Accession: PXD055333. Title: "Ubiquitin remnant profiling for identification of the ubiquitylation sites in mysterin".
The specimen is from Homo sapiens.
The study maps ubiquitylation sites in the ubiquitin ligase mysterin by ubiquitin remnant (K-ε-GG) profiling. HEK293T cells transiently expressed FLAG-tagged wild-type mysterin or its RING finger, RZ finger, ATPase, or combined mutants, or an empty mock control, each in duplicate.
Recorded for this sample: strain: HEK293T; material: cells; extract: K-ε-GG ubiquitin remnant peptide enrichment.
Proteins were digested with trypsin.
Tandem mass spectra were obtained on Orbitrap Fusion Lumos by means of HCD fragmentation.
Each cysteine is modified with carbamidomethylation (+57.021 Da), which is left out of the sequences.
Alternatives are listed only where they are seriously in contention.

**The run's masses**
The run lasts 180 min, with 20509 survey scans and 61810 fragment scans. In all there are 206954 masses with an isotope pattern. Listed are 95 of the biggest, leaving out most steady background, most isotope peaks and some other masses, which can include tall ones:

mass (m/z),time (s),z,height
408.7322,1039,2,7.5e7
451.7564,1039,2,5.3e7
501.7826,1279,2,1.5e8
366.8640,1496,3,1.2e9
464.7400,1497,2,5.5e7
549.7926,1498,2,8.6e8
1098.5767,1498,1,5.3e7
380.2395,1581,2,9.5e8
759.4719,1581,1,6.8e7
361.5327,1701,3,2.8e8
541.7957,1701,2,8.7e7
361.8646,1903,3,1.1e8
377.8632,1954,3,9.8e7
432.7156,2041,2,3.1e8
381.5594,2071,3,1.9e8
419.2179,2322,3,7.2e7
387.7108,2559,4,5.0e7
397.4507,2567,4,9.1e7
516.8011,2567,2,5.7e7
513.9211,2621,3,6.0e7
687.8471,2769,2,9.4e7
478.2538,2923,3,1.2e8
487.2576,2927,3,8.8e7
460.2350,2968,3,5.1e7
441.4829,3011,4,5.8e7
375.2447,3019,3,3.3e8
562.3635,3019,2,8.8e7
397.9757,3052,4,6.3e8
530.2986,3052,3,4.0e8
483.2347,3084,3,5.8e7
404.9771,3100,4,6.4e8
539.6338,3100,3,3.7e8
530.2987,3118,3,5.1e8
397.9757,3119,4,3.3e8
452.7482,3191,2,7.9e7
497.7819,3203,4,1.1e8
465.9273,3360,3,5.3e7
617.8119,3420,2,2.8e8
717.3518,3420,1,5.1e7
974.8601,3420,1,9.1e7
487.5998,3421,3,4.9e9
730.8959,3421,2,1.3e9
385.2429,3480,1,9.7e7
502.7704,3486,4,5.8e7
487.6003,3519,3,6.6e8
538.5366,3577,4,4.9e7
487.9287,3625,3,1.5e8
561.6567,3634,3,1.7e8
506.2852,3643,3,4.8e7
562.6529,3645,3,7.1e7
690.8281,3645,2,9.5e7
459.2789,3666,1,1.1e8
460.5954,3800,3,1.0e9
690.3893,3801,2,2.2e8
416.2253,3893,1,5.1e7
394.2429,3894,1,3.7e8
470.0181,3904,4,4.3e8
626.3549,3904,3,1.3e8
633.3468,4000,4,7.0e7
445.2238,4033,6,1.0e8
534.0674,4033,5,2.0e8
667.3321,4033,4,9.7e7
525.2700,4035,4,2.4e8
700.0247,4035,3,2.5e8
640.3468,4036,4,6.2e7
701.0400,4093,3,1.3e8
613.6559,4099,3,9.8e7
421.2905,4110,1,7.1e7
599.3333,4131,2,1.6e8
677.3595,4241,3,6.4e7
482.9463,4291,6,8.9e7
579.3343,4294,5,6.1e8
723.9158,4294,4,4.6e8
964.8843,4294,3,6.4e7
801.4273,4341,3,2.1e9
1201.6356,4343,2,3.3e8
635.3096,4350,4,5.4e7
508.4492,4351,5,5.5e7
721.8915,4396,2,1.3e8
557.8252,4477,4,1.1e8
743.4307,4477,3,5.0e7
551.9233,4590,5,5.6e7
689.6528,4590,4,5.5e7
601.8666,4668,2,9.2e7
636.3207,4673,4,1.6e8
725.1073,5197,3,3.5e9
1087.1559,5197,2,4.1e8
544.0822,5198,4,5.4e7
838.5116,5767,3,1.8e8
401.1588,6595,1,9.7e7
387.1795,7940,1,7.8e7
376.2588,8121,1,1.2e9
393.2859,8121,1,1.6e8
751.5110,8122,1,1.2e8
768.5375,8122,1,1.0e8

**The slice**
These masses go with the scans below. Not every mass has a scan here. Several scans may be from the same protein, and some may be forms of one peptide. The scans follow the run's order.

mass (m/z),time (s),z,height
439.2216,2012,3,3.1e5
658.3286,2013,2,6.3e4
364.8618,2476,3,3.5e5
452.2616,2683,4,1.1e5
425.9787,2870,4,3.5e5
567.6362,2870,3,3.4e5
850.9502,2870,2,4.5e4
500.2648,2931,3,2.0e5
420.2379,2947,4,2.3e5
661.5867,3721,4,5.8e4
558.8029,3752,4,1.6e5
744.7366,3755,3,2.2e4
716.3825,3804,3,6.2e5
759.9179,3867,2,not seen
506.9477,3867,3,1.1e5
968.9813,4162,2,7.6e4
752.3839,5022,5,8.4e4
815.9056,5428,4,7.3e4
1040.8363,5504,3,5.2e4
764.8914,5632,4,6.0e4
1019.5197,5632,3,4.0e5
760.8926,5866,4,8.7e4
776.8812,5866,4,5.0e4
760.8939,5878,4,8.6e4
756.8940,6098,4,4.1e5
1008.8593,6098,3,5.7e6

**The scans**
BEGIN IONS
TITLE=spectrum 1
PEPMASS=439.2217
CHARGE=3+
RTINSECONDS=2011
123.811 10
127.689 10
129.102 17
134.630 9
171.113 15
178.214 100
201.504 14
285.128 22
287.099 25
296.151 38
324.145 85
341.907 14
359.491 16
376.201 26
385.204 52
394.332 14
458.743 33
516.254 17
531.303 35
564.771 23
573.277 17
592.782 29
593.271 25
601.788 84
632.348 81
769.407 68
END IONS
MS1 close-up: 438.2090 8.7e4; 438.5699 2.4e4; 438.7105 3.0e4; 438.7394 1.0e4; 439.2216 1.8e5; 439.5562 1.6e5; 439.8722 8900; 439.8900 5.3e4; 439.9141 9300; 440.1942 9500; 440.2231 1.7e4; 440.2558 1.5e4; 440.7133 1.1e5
Candidate peptides: {"LGNDFHTNK[+114.0429]R": 0.99}
Fragment annotation:
* 171.113 = b2
* 287.099 = int. GND
* 376.201 = y5-H2O²⁺
* 385.204 = y5²⁺
* 458.743 = y6²⁺
* 516.254 = y7²⁺
* 531.303 = y3
* 573.277 = y8²⁺
* 592.782 = y9-H2O²⁺
* 593.271 = y9-NH3²⁺
* 601.788 = y9²⁺
* 632.348 = y4
* 769.407 = y5

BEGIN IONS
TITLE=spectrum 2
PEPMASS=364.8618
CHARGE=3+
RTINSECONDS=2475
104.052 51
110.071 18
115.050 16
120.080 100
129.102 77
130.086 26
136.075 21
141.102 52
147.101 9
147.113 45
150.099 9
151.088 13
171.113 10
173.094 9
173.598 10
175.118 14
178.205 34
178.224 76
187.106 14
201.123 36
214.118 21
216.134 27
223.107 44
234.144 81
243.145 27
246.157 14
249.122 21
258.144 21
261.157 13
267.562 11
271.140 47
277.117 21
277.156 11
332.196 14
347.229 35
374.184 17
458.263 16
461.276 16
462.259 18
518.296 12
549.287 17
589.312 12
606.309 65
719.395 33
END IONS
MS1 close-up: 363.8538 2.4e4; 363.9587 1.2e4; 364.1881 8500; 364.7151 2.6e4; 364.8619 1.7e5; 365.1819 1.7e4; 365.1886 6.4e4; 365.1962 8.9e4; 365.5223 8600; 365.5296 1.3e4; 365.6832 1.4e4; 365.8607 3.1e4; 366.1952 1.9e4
Candidate peptides: {"MK[+114.0429]LGSDISK": 0.99}
Fragment annotation:
* 104.052 = Imm-M
* 129.102 = y1-H2O
* 130.086 = y1-NH3
* 147.113 = y1
* 216.134 = y2-H2O
* 234.144 = y2
* 258.144 = int. LGS
* 347.229 = y3
* 374.184 = b2
* 462.259 = y4
* 549.287 = y5
* 606.309 = y6
* 719.395 = y7

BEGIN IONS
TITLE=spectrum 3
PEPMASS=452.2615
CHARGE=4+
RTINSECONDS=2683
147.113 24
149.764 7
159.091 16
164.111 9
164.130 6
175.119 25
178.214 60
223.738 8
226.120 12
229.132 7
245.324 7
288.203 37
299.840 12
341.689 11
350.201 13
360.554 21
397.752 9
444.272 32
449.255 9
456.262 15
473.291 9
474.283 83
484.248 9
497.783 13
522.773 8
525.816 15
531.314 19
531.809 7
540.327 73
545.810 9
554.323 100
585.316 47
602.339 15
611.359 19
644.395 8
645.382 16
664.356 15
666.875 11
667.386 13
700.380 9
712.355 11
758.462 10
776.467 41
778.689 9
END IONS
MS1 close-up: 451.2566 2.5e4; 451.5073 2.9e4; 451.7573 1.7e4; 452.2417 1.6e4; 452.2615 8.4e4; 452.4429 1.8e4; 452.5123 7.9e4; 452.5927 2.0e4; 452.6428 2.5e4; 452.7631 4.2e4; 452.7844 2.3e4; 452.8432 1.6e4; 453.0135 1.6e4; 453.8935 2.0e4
Candidate peptides: {"K[+114.0429]QKQNRPIPQWIR": 0.80, "KQK[+114.0429]QNRPIPQWIR": 0.15}
Too few site-determining ions to place the modification firmly.
Fragment annotation under the best match:
* 159.091 = Imm-W
* 175.119 = y1
* 226.120 = int. PQ
* 229.132 = y3-NH3²⁺
* 288.203 = y2
* 299.840 = b6³⁺
* 341.689 = y5-NH3²⁺
* 350.201 = y5²⁺
* 449.255 = b6²⁺
* 474.283 = y3
* 497.783 = b7²⁺
* 545.810 = b8-NH3²⁺
* 554.323 = b8²⁺
* 585.316 = y4-NH3
* 602.339 = y4
* 666.875 = b10²⁺

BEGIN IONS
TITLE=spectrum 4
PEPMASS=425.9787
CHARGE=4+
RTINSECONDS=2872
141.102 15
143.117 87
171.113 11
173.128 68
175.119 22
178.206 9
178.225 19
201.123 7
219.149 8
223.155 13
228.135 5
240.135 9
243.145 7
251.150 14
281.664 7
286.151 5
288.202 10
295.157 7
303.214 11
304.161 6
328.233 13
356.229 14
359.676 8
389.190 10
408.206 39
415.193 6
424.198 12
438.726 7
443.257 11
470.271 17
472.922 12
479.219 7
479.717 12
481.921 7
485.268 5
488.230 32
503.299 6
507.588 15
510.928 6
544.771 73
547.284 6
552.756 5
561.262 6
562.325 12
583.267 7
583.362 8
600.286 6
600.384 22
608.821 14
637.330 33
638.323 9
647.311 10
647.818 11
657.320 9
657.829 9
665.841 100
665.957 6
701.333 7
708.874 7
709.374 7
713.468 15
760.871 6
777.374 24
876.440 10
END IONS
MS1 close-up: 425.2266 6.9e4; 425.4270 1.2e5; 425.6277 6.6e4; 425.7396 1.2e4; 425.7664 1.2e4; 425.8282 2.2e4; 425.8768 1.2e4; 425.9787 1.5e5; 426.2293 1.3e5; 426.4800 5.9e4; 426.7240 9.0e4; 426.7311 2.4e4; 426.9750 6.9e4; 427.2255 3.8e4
Candidate peptides: {"GISIK[+114.0429]LQEEERER": 0.99}
Fragment annotation:
* 143.117 = a2
* 171.113 = b2
* 173.128 = int. IS-CO
* 175.119 = y1
* 201.123 = int. IS
* 240.135 = b3-H2O
* 286.151 = y2-H2O
* 295.157 = y4²⁺
* 304.161 = y2
* 328.233 = int. IK[+114.0429]-CO
* 356.229 = int. IK[+114.0429]
* 359.676 = y5²⁺
* 415.193 = y6-H2O²⁺
* 424.198 = y6²⁺
* 443.257 = int. SIK[+114.0429]
* 479.219 = y7-H2O²⁺
* 479.717 = y7-NH3²⁺
* 481.921 = y10³⁺
* 488.230 = y7²⁺
* 510.928 = y11³⁺
* 544.771 = y8²⁺
* 657.320 = y9-NH3²⁺
* 665.841 = y9²⁺
* 701.333 = y5-NH3

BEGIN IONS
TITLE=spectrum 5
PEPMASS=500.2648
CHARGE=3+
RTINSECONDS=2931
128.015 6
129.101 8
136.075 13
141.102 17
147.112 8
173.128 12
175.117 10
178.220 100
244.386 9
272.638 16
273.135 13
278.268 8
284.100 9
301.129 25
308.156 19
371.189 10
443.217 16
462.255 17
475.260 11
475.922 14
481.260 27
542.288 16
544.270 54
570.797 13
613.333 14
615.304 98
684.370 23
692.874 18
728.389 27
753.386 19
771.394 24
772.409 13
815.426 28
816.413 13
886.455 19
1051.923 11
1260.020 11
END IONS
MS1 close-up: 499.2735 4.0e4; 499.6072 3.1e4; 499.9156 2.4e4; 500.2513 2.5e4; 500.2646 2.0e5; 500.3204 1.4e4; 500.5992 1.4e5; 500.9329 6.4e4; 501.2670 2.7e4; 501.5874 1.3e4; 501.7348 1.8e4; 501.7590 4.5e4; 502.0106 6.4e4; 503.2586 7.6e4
Candidate peptides: {"K[+114.0429]GEIAASIATHMR": 0.99}
Fragment annotation:
* 175.117 = y1
* 272.638 = y4²⁺
* 308.156 = y5²⁺
* 443.217 = y3
* 542.288 = b4
* 544.270 = y4
* 613.333 = b5
* 615.304 = y5
* 684.370 = b6
* 728.389 = y6
* 753.386 = b7-H2O
* 771.394 = b7
* 815.426 = y7
* 886.455 = y8

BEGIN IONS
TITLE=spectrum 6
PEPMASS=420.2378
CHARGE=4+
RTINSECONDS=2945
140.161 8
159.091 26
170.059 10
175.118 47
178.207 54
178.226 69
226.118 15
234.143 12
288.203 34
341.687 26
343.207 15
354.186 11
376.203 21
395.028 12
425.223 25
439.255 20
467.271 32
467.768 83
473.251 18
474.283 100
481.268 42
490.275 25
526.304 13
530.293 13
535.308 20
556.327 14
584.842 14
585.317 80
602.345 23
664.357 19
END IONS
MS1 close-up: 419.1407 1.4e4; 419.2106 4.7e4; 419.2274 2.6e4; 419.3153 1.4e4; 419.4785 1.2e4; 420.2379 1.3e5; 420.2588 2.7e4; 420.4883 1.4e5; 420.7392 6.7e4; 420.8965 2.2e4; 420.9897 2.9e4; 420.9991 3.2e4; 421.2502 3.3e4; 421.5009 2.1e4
Candidate peptides: {"QK[+114.0429]QNRPIPQWIR": 0.85}
Fragment annotation:
* 159.091 = Imm-W
* 175.118 = y1
* 226.118 = int. PQ
* 288.203 = y2
* 341.687 = y5-NH3²⁺
* 343.207 = a2
* 376.203 = b5-H2O²⁺
* 425.223 = b6-NH3²⁺
* 474.283 = y3
* 481.268 = b7-H2O²⁺
* 490.275 = b7²⁺
* 530.293 = b8-NH3²⁺
* 585.317 = y4-NH3
* 602.345 = y4

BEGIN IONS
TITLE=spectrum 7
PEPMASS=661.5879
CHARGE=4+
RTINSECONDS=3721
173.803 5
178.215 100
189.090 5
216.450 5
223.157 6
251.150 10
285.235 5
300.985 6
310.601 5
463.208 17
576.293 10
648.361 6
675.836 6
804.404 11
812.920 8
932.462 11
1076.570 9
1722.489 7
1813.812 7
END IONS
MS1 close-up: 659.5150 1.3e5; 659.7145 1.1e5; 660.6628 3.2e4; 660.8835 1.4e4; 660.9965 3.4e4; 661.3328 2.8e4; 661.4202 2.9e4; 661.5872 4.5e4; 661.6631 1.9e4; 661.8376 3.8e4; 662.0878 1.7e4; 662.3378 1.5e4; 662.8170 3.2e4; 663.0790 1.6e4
Candidate peptides: {"HLPK[+114.0429]AHILACAPSNSGADLLCQR": 0.90}
Fragment annotation:
* 223.157 = a2
* 251.150 = b2
* 463.208 = y3
* 576.293 = y4
* 804.404 = y6
* 812.920 = b14²⁺
* 932.462 = y8

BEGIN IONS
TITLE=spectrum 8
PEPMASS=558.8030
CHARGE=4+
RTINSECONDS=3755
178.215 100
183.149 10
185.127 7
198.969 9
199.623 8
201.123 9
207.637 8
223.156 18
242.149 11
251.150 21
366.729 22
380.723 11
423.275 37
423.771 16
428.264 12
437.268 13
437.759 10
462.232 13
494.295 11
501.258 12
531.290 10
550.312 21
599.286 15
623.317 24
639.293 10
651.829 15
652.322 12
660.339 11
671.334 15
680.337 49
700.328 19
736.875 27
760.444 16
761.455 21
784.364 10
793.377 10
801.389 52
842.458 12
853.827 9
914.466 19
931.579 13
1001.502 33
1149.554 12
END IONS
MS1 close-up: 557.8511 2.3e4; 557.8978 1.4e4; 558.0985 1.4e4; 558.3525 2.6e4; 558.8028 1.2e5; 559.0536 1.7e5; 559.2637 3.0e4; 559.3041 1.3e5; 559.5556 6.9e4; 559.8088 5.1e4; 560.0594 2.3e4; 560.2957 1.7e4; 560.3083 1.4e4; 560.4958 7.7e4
Candidate peptides: {"HIGK[+114.0429]PLLGGPFSLTTHTGER": 0.99}
Fragment annotation:
* 201.123 = int. SL
* 223.156 = a2
* 251.150 = b2
* 380.723 = b6²⁺
* 428.264 = b7-H2O²⁺
* 437.268 = b7²⁺
* 462.232 = y4
* 494.295 = b9²⁺
* 501.258 = y9²⁺
* 550.312 = b4
* 599.286 = y5
* 623.317 = y11²⁺
* 651.829 = y12²⁺
* 671.334 = y13-H2O²⁺
* 680.337 = y13²⁺
* 700.328 = y6
* 736.875 = y14²⁺
* 760.444 = b6
* 784.364 = y7-NH3
* 801.389 = y7
* 914.466 = y8
* 1001.502 = y9

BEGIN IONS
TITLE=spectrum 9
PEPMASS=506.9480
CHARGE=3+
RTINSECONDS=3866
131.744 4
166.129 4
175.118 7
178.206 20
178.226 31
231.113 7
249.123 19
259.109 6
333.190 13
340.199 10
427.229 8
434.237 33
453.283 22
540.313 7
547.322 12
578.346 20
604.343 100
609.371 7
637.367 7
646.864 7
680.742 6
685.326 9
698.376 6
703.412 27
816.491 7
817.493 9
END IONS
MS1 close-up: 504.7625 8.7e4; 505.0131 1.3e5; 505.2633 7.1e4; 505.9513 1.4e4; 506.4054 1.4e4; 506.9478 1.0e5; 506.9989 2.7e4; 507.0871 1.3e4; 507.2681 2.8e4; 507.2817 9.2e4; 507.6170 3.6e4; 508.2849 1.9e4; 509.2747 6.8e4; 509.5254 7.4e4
Candidate peptides: {"EFSPK[+114.0429]LVGLTGTR": 0.99}
Fragment annotation:
* 175.118 = y1
* 249.123 = a2
* 259.109 = b2-H2O
* 333.190 = y3
* 340.199 = int. PK[+114.0429]
* 427.229 = int. SPK[+114.0429]
* 434.237 = y4
* 453.283 = int. PK[+114.0429]L
* 540.313 = int. SPK[+114.0429]L
* 547.322 = y5
* 578.346 = y10²⁺
* 604.343 = y6
* 609.371 = int. PK[+114.0429]LVG
* 685.326 = b5-H2O
* 703.412 = y7
* 816.491 = y8

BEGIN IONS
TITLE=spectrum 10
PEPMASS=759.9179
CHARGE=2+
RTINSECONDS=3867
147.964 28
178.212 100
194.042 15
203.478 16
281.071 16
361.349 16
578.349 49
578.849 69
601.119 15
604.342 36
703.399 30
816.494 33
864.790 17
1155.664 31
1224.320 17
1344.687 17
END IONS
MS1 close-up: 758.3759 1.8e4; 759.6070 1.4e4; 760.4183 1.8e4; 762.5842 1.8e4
The same neutral mass as scan 9, at another charge and at about the same time. Shared peaks include scan 9's y6, y7, y8 and y10²⁺.
Candidate peptides: {"EFSPK[+114.0429]LVGLTGTR": 0.90}
Fragment annotation:
* 578.349 = y10²⁺
* 578.849 = y10²⁺ 13C
* 604.342 = y6
* 703.399 = y7
* 816.494 = y8
* 1155.664 = y10

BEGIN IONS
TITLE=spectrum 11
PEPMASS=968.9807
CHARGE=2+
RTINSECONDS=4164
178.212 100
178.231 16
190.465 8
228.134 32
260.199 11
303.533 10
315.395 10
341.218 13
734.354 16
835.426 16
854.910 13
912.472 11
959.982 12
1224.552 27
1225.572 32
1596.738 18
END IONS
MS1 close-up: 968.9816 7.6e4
Candidate peptides: {"VQIGK[+114.0429]CYYRLGM[+15.9949]YR": 0.40}
Fragment annotation:
* 228.134 = b2
* 341.218 = b3
* 959.982 = prec-H2O²⁺
* 1596.738 = y11

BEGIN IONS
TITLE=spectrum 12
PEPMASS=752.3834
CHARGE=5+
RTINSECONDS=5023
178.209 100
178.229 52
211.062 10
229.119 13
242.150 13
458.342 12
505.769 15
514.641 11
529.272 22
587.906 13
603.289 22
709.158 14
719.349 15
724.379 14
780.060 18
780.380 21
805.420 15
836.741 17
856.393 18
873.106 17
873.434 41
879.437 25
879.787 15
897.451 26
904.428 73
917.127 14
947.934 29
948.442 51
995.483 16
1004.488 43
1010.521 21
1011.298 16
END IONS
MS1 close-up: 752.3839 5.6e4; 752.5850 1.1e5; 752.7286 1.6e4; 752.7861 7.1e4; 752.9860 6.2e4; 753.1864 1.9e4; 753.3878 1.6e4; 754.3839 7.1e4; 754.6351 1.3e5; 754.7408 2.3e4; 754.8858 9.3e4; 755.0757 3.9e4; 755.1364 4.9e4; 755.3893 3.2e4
Candidate peptides: {"LDLQQGQNLLQGLSK[+114.0429]LSPSTSGPHSHDYLPQER": 0.90}
Fragment annotation:
* 229.119 = b2
* 529.272 = y4
* 603.289 = y16³⁺
* 805.420 = y6
* 879.437 = b8-H2O
* 897.451 = b8
* 904.428 = y16²⁺
* 947.934 = y17²⁺
* 948.442 = y17²⁺ 13C
* 995.483 = y18-H2O²⁺
* 1004.488 = y18²⁺
* 1010.521 = b9

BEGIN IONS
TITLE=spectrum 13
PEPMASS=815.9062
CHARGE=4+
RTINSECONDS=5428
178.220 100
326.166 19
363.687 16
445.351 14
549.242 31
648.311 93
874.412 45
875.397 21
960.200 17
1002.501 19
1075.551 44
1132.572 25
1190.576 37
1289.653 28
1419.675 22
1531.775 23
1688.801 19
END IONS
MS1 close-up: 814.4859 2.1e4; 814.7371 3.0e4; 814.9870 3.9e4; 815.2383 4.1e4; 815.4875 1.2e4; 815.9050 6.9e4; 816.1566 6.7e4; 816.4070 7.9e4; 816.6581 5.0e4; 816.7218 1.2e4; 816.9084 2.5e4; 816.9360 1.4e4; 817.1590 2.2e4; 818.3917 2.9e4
Candidate peptides: {"RDNYVPEVSALDQEIIEVDPDTK[+114.0429]EMLK": 0.85}
Fragment annotation:
* 549.242 = b4
* 648.311 = b5
* 874.412 = b7
* 1075.551 = y8
* 1190.576 = y9
* 1289.653 = y10
* 1531.775 = y12

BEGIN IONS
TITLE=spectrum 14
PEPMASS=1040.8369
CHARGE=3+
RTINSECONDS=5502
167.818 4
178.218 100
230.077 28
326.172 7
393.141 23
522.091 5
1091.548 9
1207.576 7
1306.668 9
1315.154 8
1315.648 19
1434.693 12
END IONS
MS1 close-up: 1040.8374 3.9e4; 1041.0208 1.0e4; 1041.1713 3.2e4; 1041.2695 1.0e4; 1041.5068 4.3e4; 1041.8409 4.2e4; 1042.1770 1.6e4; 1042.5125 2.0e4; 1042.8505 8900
Candidate peptides: {"DNYVPEVSALDQEIIEVDPDTK[+114.0429]EM[+15.9949]LK": 0.60}
Fragment annotation:
* 230.077 = b2
* 326.172 = int. VPE
* 393.141 = b3
* 1091.548 = y8
* 1315.154 = y22²⁺
* 1315.648 = y22²⁺ 13C
* 1434.693 = y11

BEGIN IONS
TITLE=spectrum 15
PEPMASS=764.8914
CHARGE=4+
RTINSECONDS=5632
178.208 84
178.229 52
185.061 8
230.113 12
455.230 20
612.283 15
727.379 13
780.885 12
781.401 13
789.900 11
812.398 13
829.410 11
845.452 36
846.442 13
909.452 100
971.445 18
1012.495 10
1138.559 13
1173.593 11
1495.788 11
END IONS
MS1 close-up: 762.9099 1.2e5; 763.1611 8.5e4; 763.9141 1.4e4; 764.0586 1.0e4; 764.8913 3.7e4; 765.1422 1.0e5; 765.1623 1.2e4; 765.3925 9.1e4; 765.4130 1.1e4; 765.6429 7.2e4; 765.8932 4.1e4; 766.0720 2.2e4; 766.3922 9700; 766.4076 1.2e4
Candidate peptides: {"EM[+15.9949]LK[+114.0429]LLDFGSLSNLQVTQPTVGM[+15.9949]NFK": 0.90}
Fragment annotation:
* 230.113 = int. TQ
* 455.230 = y8²⁺
* 612.283 = y5
* 727.379 = b5-H2O
* 780.885 = b13-H2O²⁺
* 789.900 = b13²⁺
* 812.398 = y7
* 845.452 = y8-CH4SO
* 846.442 = b14²⁺
* 909.452 = y8
* 1138.559 = y10

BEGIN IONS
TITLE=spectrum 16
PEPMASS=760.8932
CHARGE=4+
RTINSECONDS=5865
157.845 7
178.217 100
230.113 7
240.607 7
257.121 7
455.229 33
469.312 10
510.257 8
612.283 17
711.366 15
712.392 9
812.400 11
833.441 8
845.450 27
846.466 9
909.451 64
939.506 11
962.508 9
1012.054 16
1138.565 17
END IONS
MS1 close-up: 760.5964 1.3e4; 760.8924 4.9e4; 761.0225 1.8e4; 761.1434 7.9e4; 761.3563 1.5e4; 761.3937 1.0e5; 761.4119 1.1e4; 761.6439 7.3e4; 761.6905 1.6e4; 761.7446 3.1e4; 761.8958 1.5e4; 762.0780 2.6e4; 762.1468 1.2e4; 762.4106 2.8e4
Compared with scan 15, this peptide measures about 15.99 Da lighter. Shared peaks include that scan's y5, y7, y8, y8²⁺ and y10.
Candidate peptides: {"EMLK[+114.0429]LLDFGSLSNLQVTQPTVGM[+15.9949]NFK": 0.60}
Fragment annotation:
* 230.113 = int. TQ
* 455.229 = y8²⁺
* 469.312 = int. LK[+114.0429]L
* 510.257 = y9-H2O²⁺
* 612.283 = y5
* 812.400 = y7
* 845.450 = y8-CH4SO
* 909.451 = y8
* 939.506 = b7-H2O
* 1138.565 = y10

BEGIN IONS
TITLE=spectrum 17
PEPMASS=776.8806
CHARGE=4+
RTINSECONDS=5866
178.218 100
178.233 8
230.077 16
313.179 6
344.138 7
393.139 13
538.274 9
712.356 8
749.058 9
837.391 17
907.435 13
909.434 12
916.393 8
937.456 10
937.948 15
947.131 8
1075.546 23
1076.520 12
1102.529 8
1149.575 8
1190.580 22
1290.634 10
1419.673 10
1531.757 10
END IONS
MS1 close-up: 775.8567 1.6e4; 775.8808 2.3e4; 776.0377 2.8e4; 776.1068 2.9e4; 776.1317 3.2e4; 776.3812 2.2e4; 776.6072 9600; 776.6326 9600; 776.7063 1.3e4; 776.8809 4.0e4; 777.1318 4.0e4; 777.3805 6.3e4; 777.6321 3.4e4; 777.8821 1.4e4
Against scan 13, the neutral mass is about 156.10 Da lighter. Recurring here: scan 13's y8, y9 and y12. Moved by the same mass: scan 13's b4 to 393.139 (b3 here).
Candidate peptides: {"DNYVPEVSALDQEIIEVDPDTK[+114.0429]EMLK": 0.55}
Fragment annotation:
* 230.077 = b2
* 393.139 = b3
* 538.274 = y8²⁺
* 1075.546 = y8
* 1190.580 = y9
* 1531.757 = y12

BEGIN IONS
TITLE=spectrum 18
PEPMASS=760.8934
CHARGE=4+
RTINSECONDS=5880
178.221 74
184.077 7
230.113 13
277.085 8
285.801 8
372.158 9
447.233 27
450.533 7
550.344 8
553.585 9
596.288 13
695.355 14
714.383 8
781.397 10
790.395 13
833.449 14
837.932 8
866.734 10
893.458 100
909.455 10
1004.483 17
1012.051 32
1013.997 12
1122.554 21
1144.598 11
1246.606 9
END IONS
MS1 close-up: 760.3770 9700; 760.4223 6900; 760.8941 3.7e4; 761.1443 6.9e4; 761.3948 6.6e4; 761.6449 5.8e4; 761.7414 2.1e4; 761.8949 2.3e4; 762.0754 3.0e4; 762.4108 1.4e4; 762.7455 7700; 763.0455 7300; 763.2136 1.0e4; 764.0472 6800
Relative to scan 15, the neutral mass is about 15.99 Da lighter. Shifted by that mass, divided by the ion's charge: that scan's y5 to 596.288, y8 to 893.458, y8²⁺ to 447.233, y10 to 1122.554.
Candidate peptides: {"EM[+15.9949]LK[+114.0429]LLDFGSLSNLQVTQPTVGMNFK": 0.60}
Fragment annotation:
* 230.113 = int. TQ
* 277.085 = b2
* 372.158 = b3-H2O
* 447.233 = y8²⁺
* 596.288 = y5
* 695.355 = y6
* 837.932 = b14-NH3²⁺
* 893.458 = y8
* 1004.483 = y9-NH3
* 1122.554 = y10
* 1246.606 = b10-H2O

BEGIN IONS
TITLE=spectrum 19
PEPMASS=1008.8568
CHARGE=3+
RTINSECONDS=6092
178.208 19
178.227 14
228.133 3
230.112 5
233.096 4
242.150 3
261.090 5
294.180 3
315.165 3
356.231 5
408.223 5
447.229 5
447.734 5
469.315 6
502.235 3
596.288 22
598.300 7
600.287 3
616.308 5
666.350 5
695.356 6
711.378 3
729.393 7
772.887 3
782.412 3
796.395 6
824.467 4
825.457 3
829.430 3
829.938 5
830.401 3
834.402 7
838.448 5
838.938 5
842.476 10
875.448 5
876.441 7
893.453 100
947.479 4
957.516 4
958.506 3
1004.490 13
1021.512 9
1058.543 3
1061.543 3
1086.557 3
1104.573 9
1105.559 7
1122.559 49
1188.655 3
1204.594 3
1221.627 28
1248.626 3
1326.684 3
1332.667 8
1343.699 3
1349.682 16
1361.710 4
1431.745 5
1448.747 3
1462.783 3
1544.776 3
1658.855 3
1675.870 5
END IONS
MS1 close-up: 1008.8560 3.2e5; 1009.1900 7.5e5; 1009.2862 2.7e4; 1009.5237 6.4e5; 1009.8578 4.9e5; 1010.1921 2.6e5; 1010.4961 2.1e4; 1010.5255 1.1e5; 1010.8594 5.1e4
Candidate peptides: {"EMLK[+114.0429]LLDFGSLSNLQVTQPTVGMNFK": 0.99}
Fragment annotation:
* 228.133 = int. NL
* 230.112 = int. TQ
* 233.096 = a2
* 242.150 = int. LQ
* 261.090 = b2
* 294.180 = y2
* 315.165 = int. LSN
* 356.231 = int. LK[+114.0429]
* 408.223 = y3
* 447.229 = y8²⁺
* 447.734 = y8²⁺ 13C
* 469.315 = int. LK[+114.0429]L
* 596.288 = y5
* 598.300 = b4-H2O
* 616.308 = b4
* 666.350 = y12-H2O²⁺
* 695.356 = y6
* 711.378 = b5-H2O
* 729.393 = b5
* 772.887 = b13-H2O²⁺
* 796.395 = y7
* 824.467 = b6-H2O
* 825.457 = b6-NH3
* 829.430 = b14-H2O²⁺
* 829.938 = b14-NH3²⁺
* 838.448 = b14²⁺
* 842.476 = b6
* 875.448 = y8-H2O
* 876.441 = y8-NH3
* 893.453 = y8
* 957.516 = b7
* 1004.490 = y9-NH3
* 1021.512 = y9
* 1086.557 = b8-H2O
* 1104.573 = b8
* 1122.559 = y10
* 1204.594 = y11-NH3
* 1221.627 = y11
* 1248.626 = b10
* 1332.667 = y12-NH3
* 1343.699 = b11-H2O
* 1349.682 = y12
* 1361.710 = b11
* 1448.747 = b12
* 1462.783 = y13
* 1544.776 = b13-H2O
* 1658.855 = b14-NH3
* 1675.870 = b14

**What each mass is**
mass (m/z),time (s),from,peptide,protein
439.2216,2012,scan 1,LGNDFHTNK[+114.0429]R,RPS17
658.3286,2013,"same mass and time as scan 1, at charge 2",LGNDFHTNK[+114.0429]R,RPS17
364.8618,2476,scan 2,MK[+114.0429]LGSDISK,MOV10
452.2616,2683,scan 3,K[+114.0429]QKQNRPIPQWIR (site uncertain),RPL39P5 (or a close relative)
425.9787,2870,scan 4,GISIK[+114.0429]LQEEERER,RPS17
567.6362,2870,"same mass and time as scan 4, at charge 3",GISIK[+114.0429]LQEEERER,RPS17
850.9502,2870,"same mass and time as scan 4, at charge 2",GISIK[+114.0429]LQEEERER,RPS17
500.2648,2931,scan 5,K[+114.0429]GEIAASIATHMR,SCO1
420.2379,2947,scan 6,QK[+114.0429]QNRPIPQWIR,RPL39P5 (or a close relative)
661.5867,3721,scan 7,HLPK[+114.0429]AHILACAPSNSGADLLCQR,MOV10
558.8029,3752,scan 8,HIGK[+114.0429]PLLGGPFSLTTHTGER,SCO1
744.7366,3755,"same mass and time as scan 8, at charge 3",HIGK[+114.0429]PLLGGPFSLTTHTGER,SCO1
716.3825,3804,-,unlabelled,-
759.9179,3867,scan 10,EFSPK[+114.0429]LVGLTGTR,SCO1
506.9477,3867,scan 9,EFSPK[+114.0429]LVGLTGTR,SCO1
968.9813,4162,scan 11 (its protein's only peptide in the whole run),VQIGK[+114.0429]CYYRLGM[+15.9949]YR (only a guess),"TTC8, if the peptide is right (rests on one peptide)"
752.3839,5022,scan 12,LDLQQGQNLLQGLSK[+114.0429]LSPSTSGPHSHDYLPQER,MOV10
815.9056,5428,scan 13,RDNYVPEVSALDQEIIEVDPDTK[+114.0429]EMLK,RPS17
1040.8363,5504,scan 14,DNYVPEVSALDQEIIEVDPDTK[+114.0429]EM[+15.9949]LK (uncertain),"RPS17, if the peptide is right"
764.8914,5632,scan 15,EM[+15.9949]LK[+114.0429]LLDFGSLSNLQVTQPTVGM[+15.9949]NFK,RPS17
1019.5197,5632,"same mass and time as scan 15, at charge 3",EM[+15.9949]LK[+114.0429]LLDFGSLSNLQVTQPTVGM[+15.9949]NFK,RPS17
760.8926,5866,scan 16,EMLK[+114.0429]LLDFGSLSNLQVTQPTVGM[+15.9949]NFK (uncertain),"RPS17, if the peptide is right"
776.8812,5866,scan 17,DNYVPEVSALDQEIIEVDPDTK[+114.0429]EMLK (uncertain),"RPS17, if the peptide is right"
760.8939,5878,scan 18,EM[+15.9949]LK[+114.0429]LLDFGSLSNLQVTQPTVGMNFK (uncertain),"RPS17, if the peptide is right"
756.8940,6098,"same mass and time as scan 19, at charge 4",EMLK[+114.0429]LLDFGSLSNLQVTQPTVGMNFK,RPS17
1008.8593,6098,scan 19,EMLK[+114.0429]LLDFGSLSNLQVTQPTVGMNFK,RPS17

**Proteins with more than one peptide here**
- Scans 1, 4, 13, 15 and 19: 4 peptides of Small ribosomal subunit protein eS17 (RPS17, P08708). These scans cover residues 24-33 and 68-129 of its 135 residues. Scans 14, 16, 17 and 18 may belong here too.
- Scans 2, 7 and 12: 3 peptides of Helicase MOV-10 (MOV10, Q9HCE1). These scans cover residues 93-101, 544-566 and 953-985 of its 1003 residues.
- Scans 3 and 6: 2 peptides of Putative ribosomal protein eL39-like 5 (RPL39P5, Q59GN2). These scans cover residues 16-28 of its 51 residues. Each could also come from a close relative.
- Scans 5, 8, 9 and 10: 3 peptides of Protein SCO1 homolog, mitochondrial (SCO1, O75880). These scans cover residues 130-149, 219-231 and 283-295 of its 301 residues.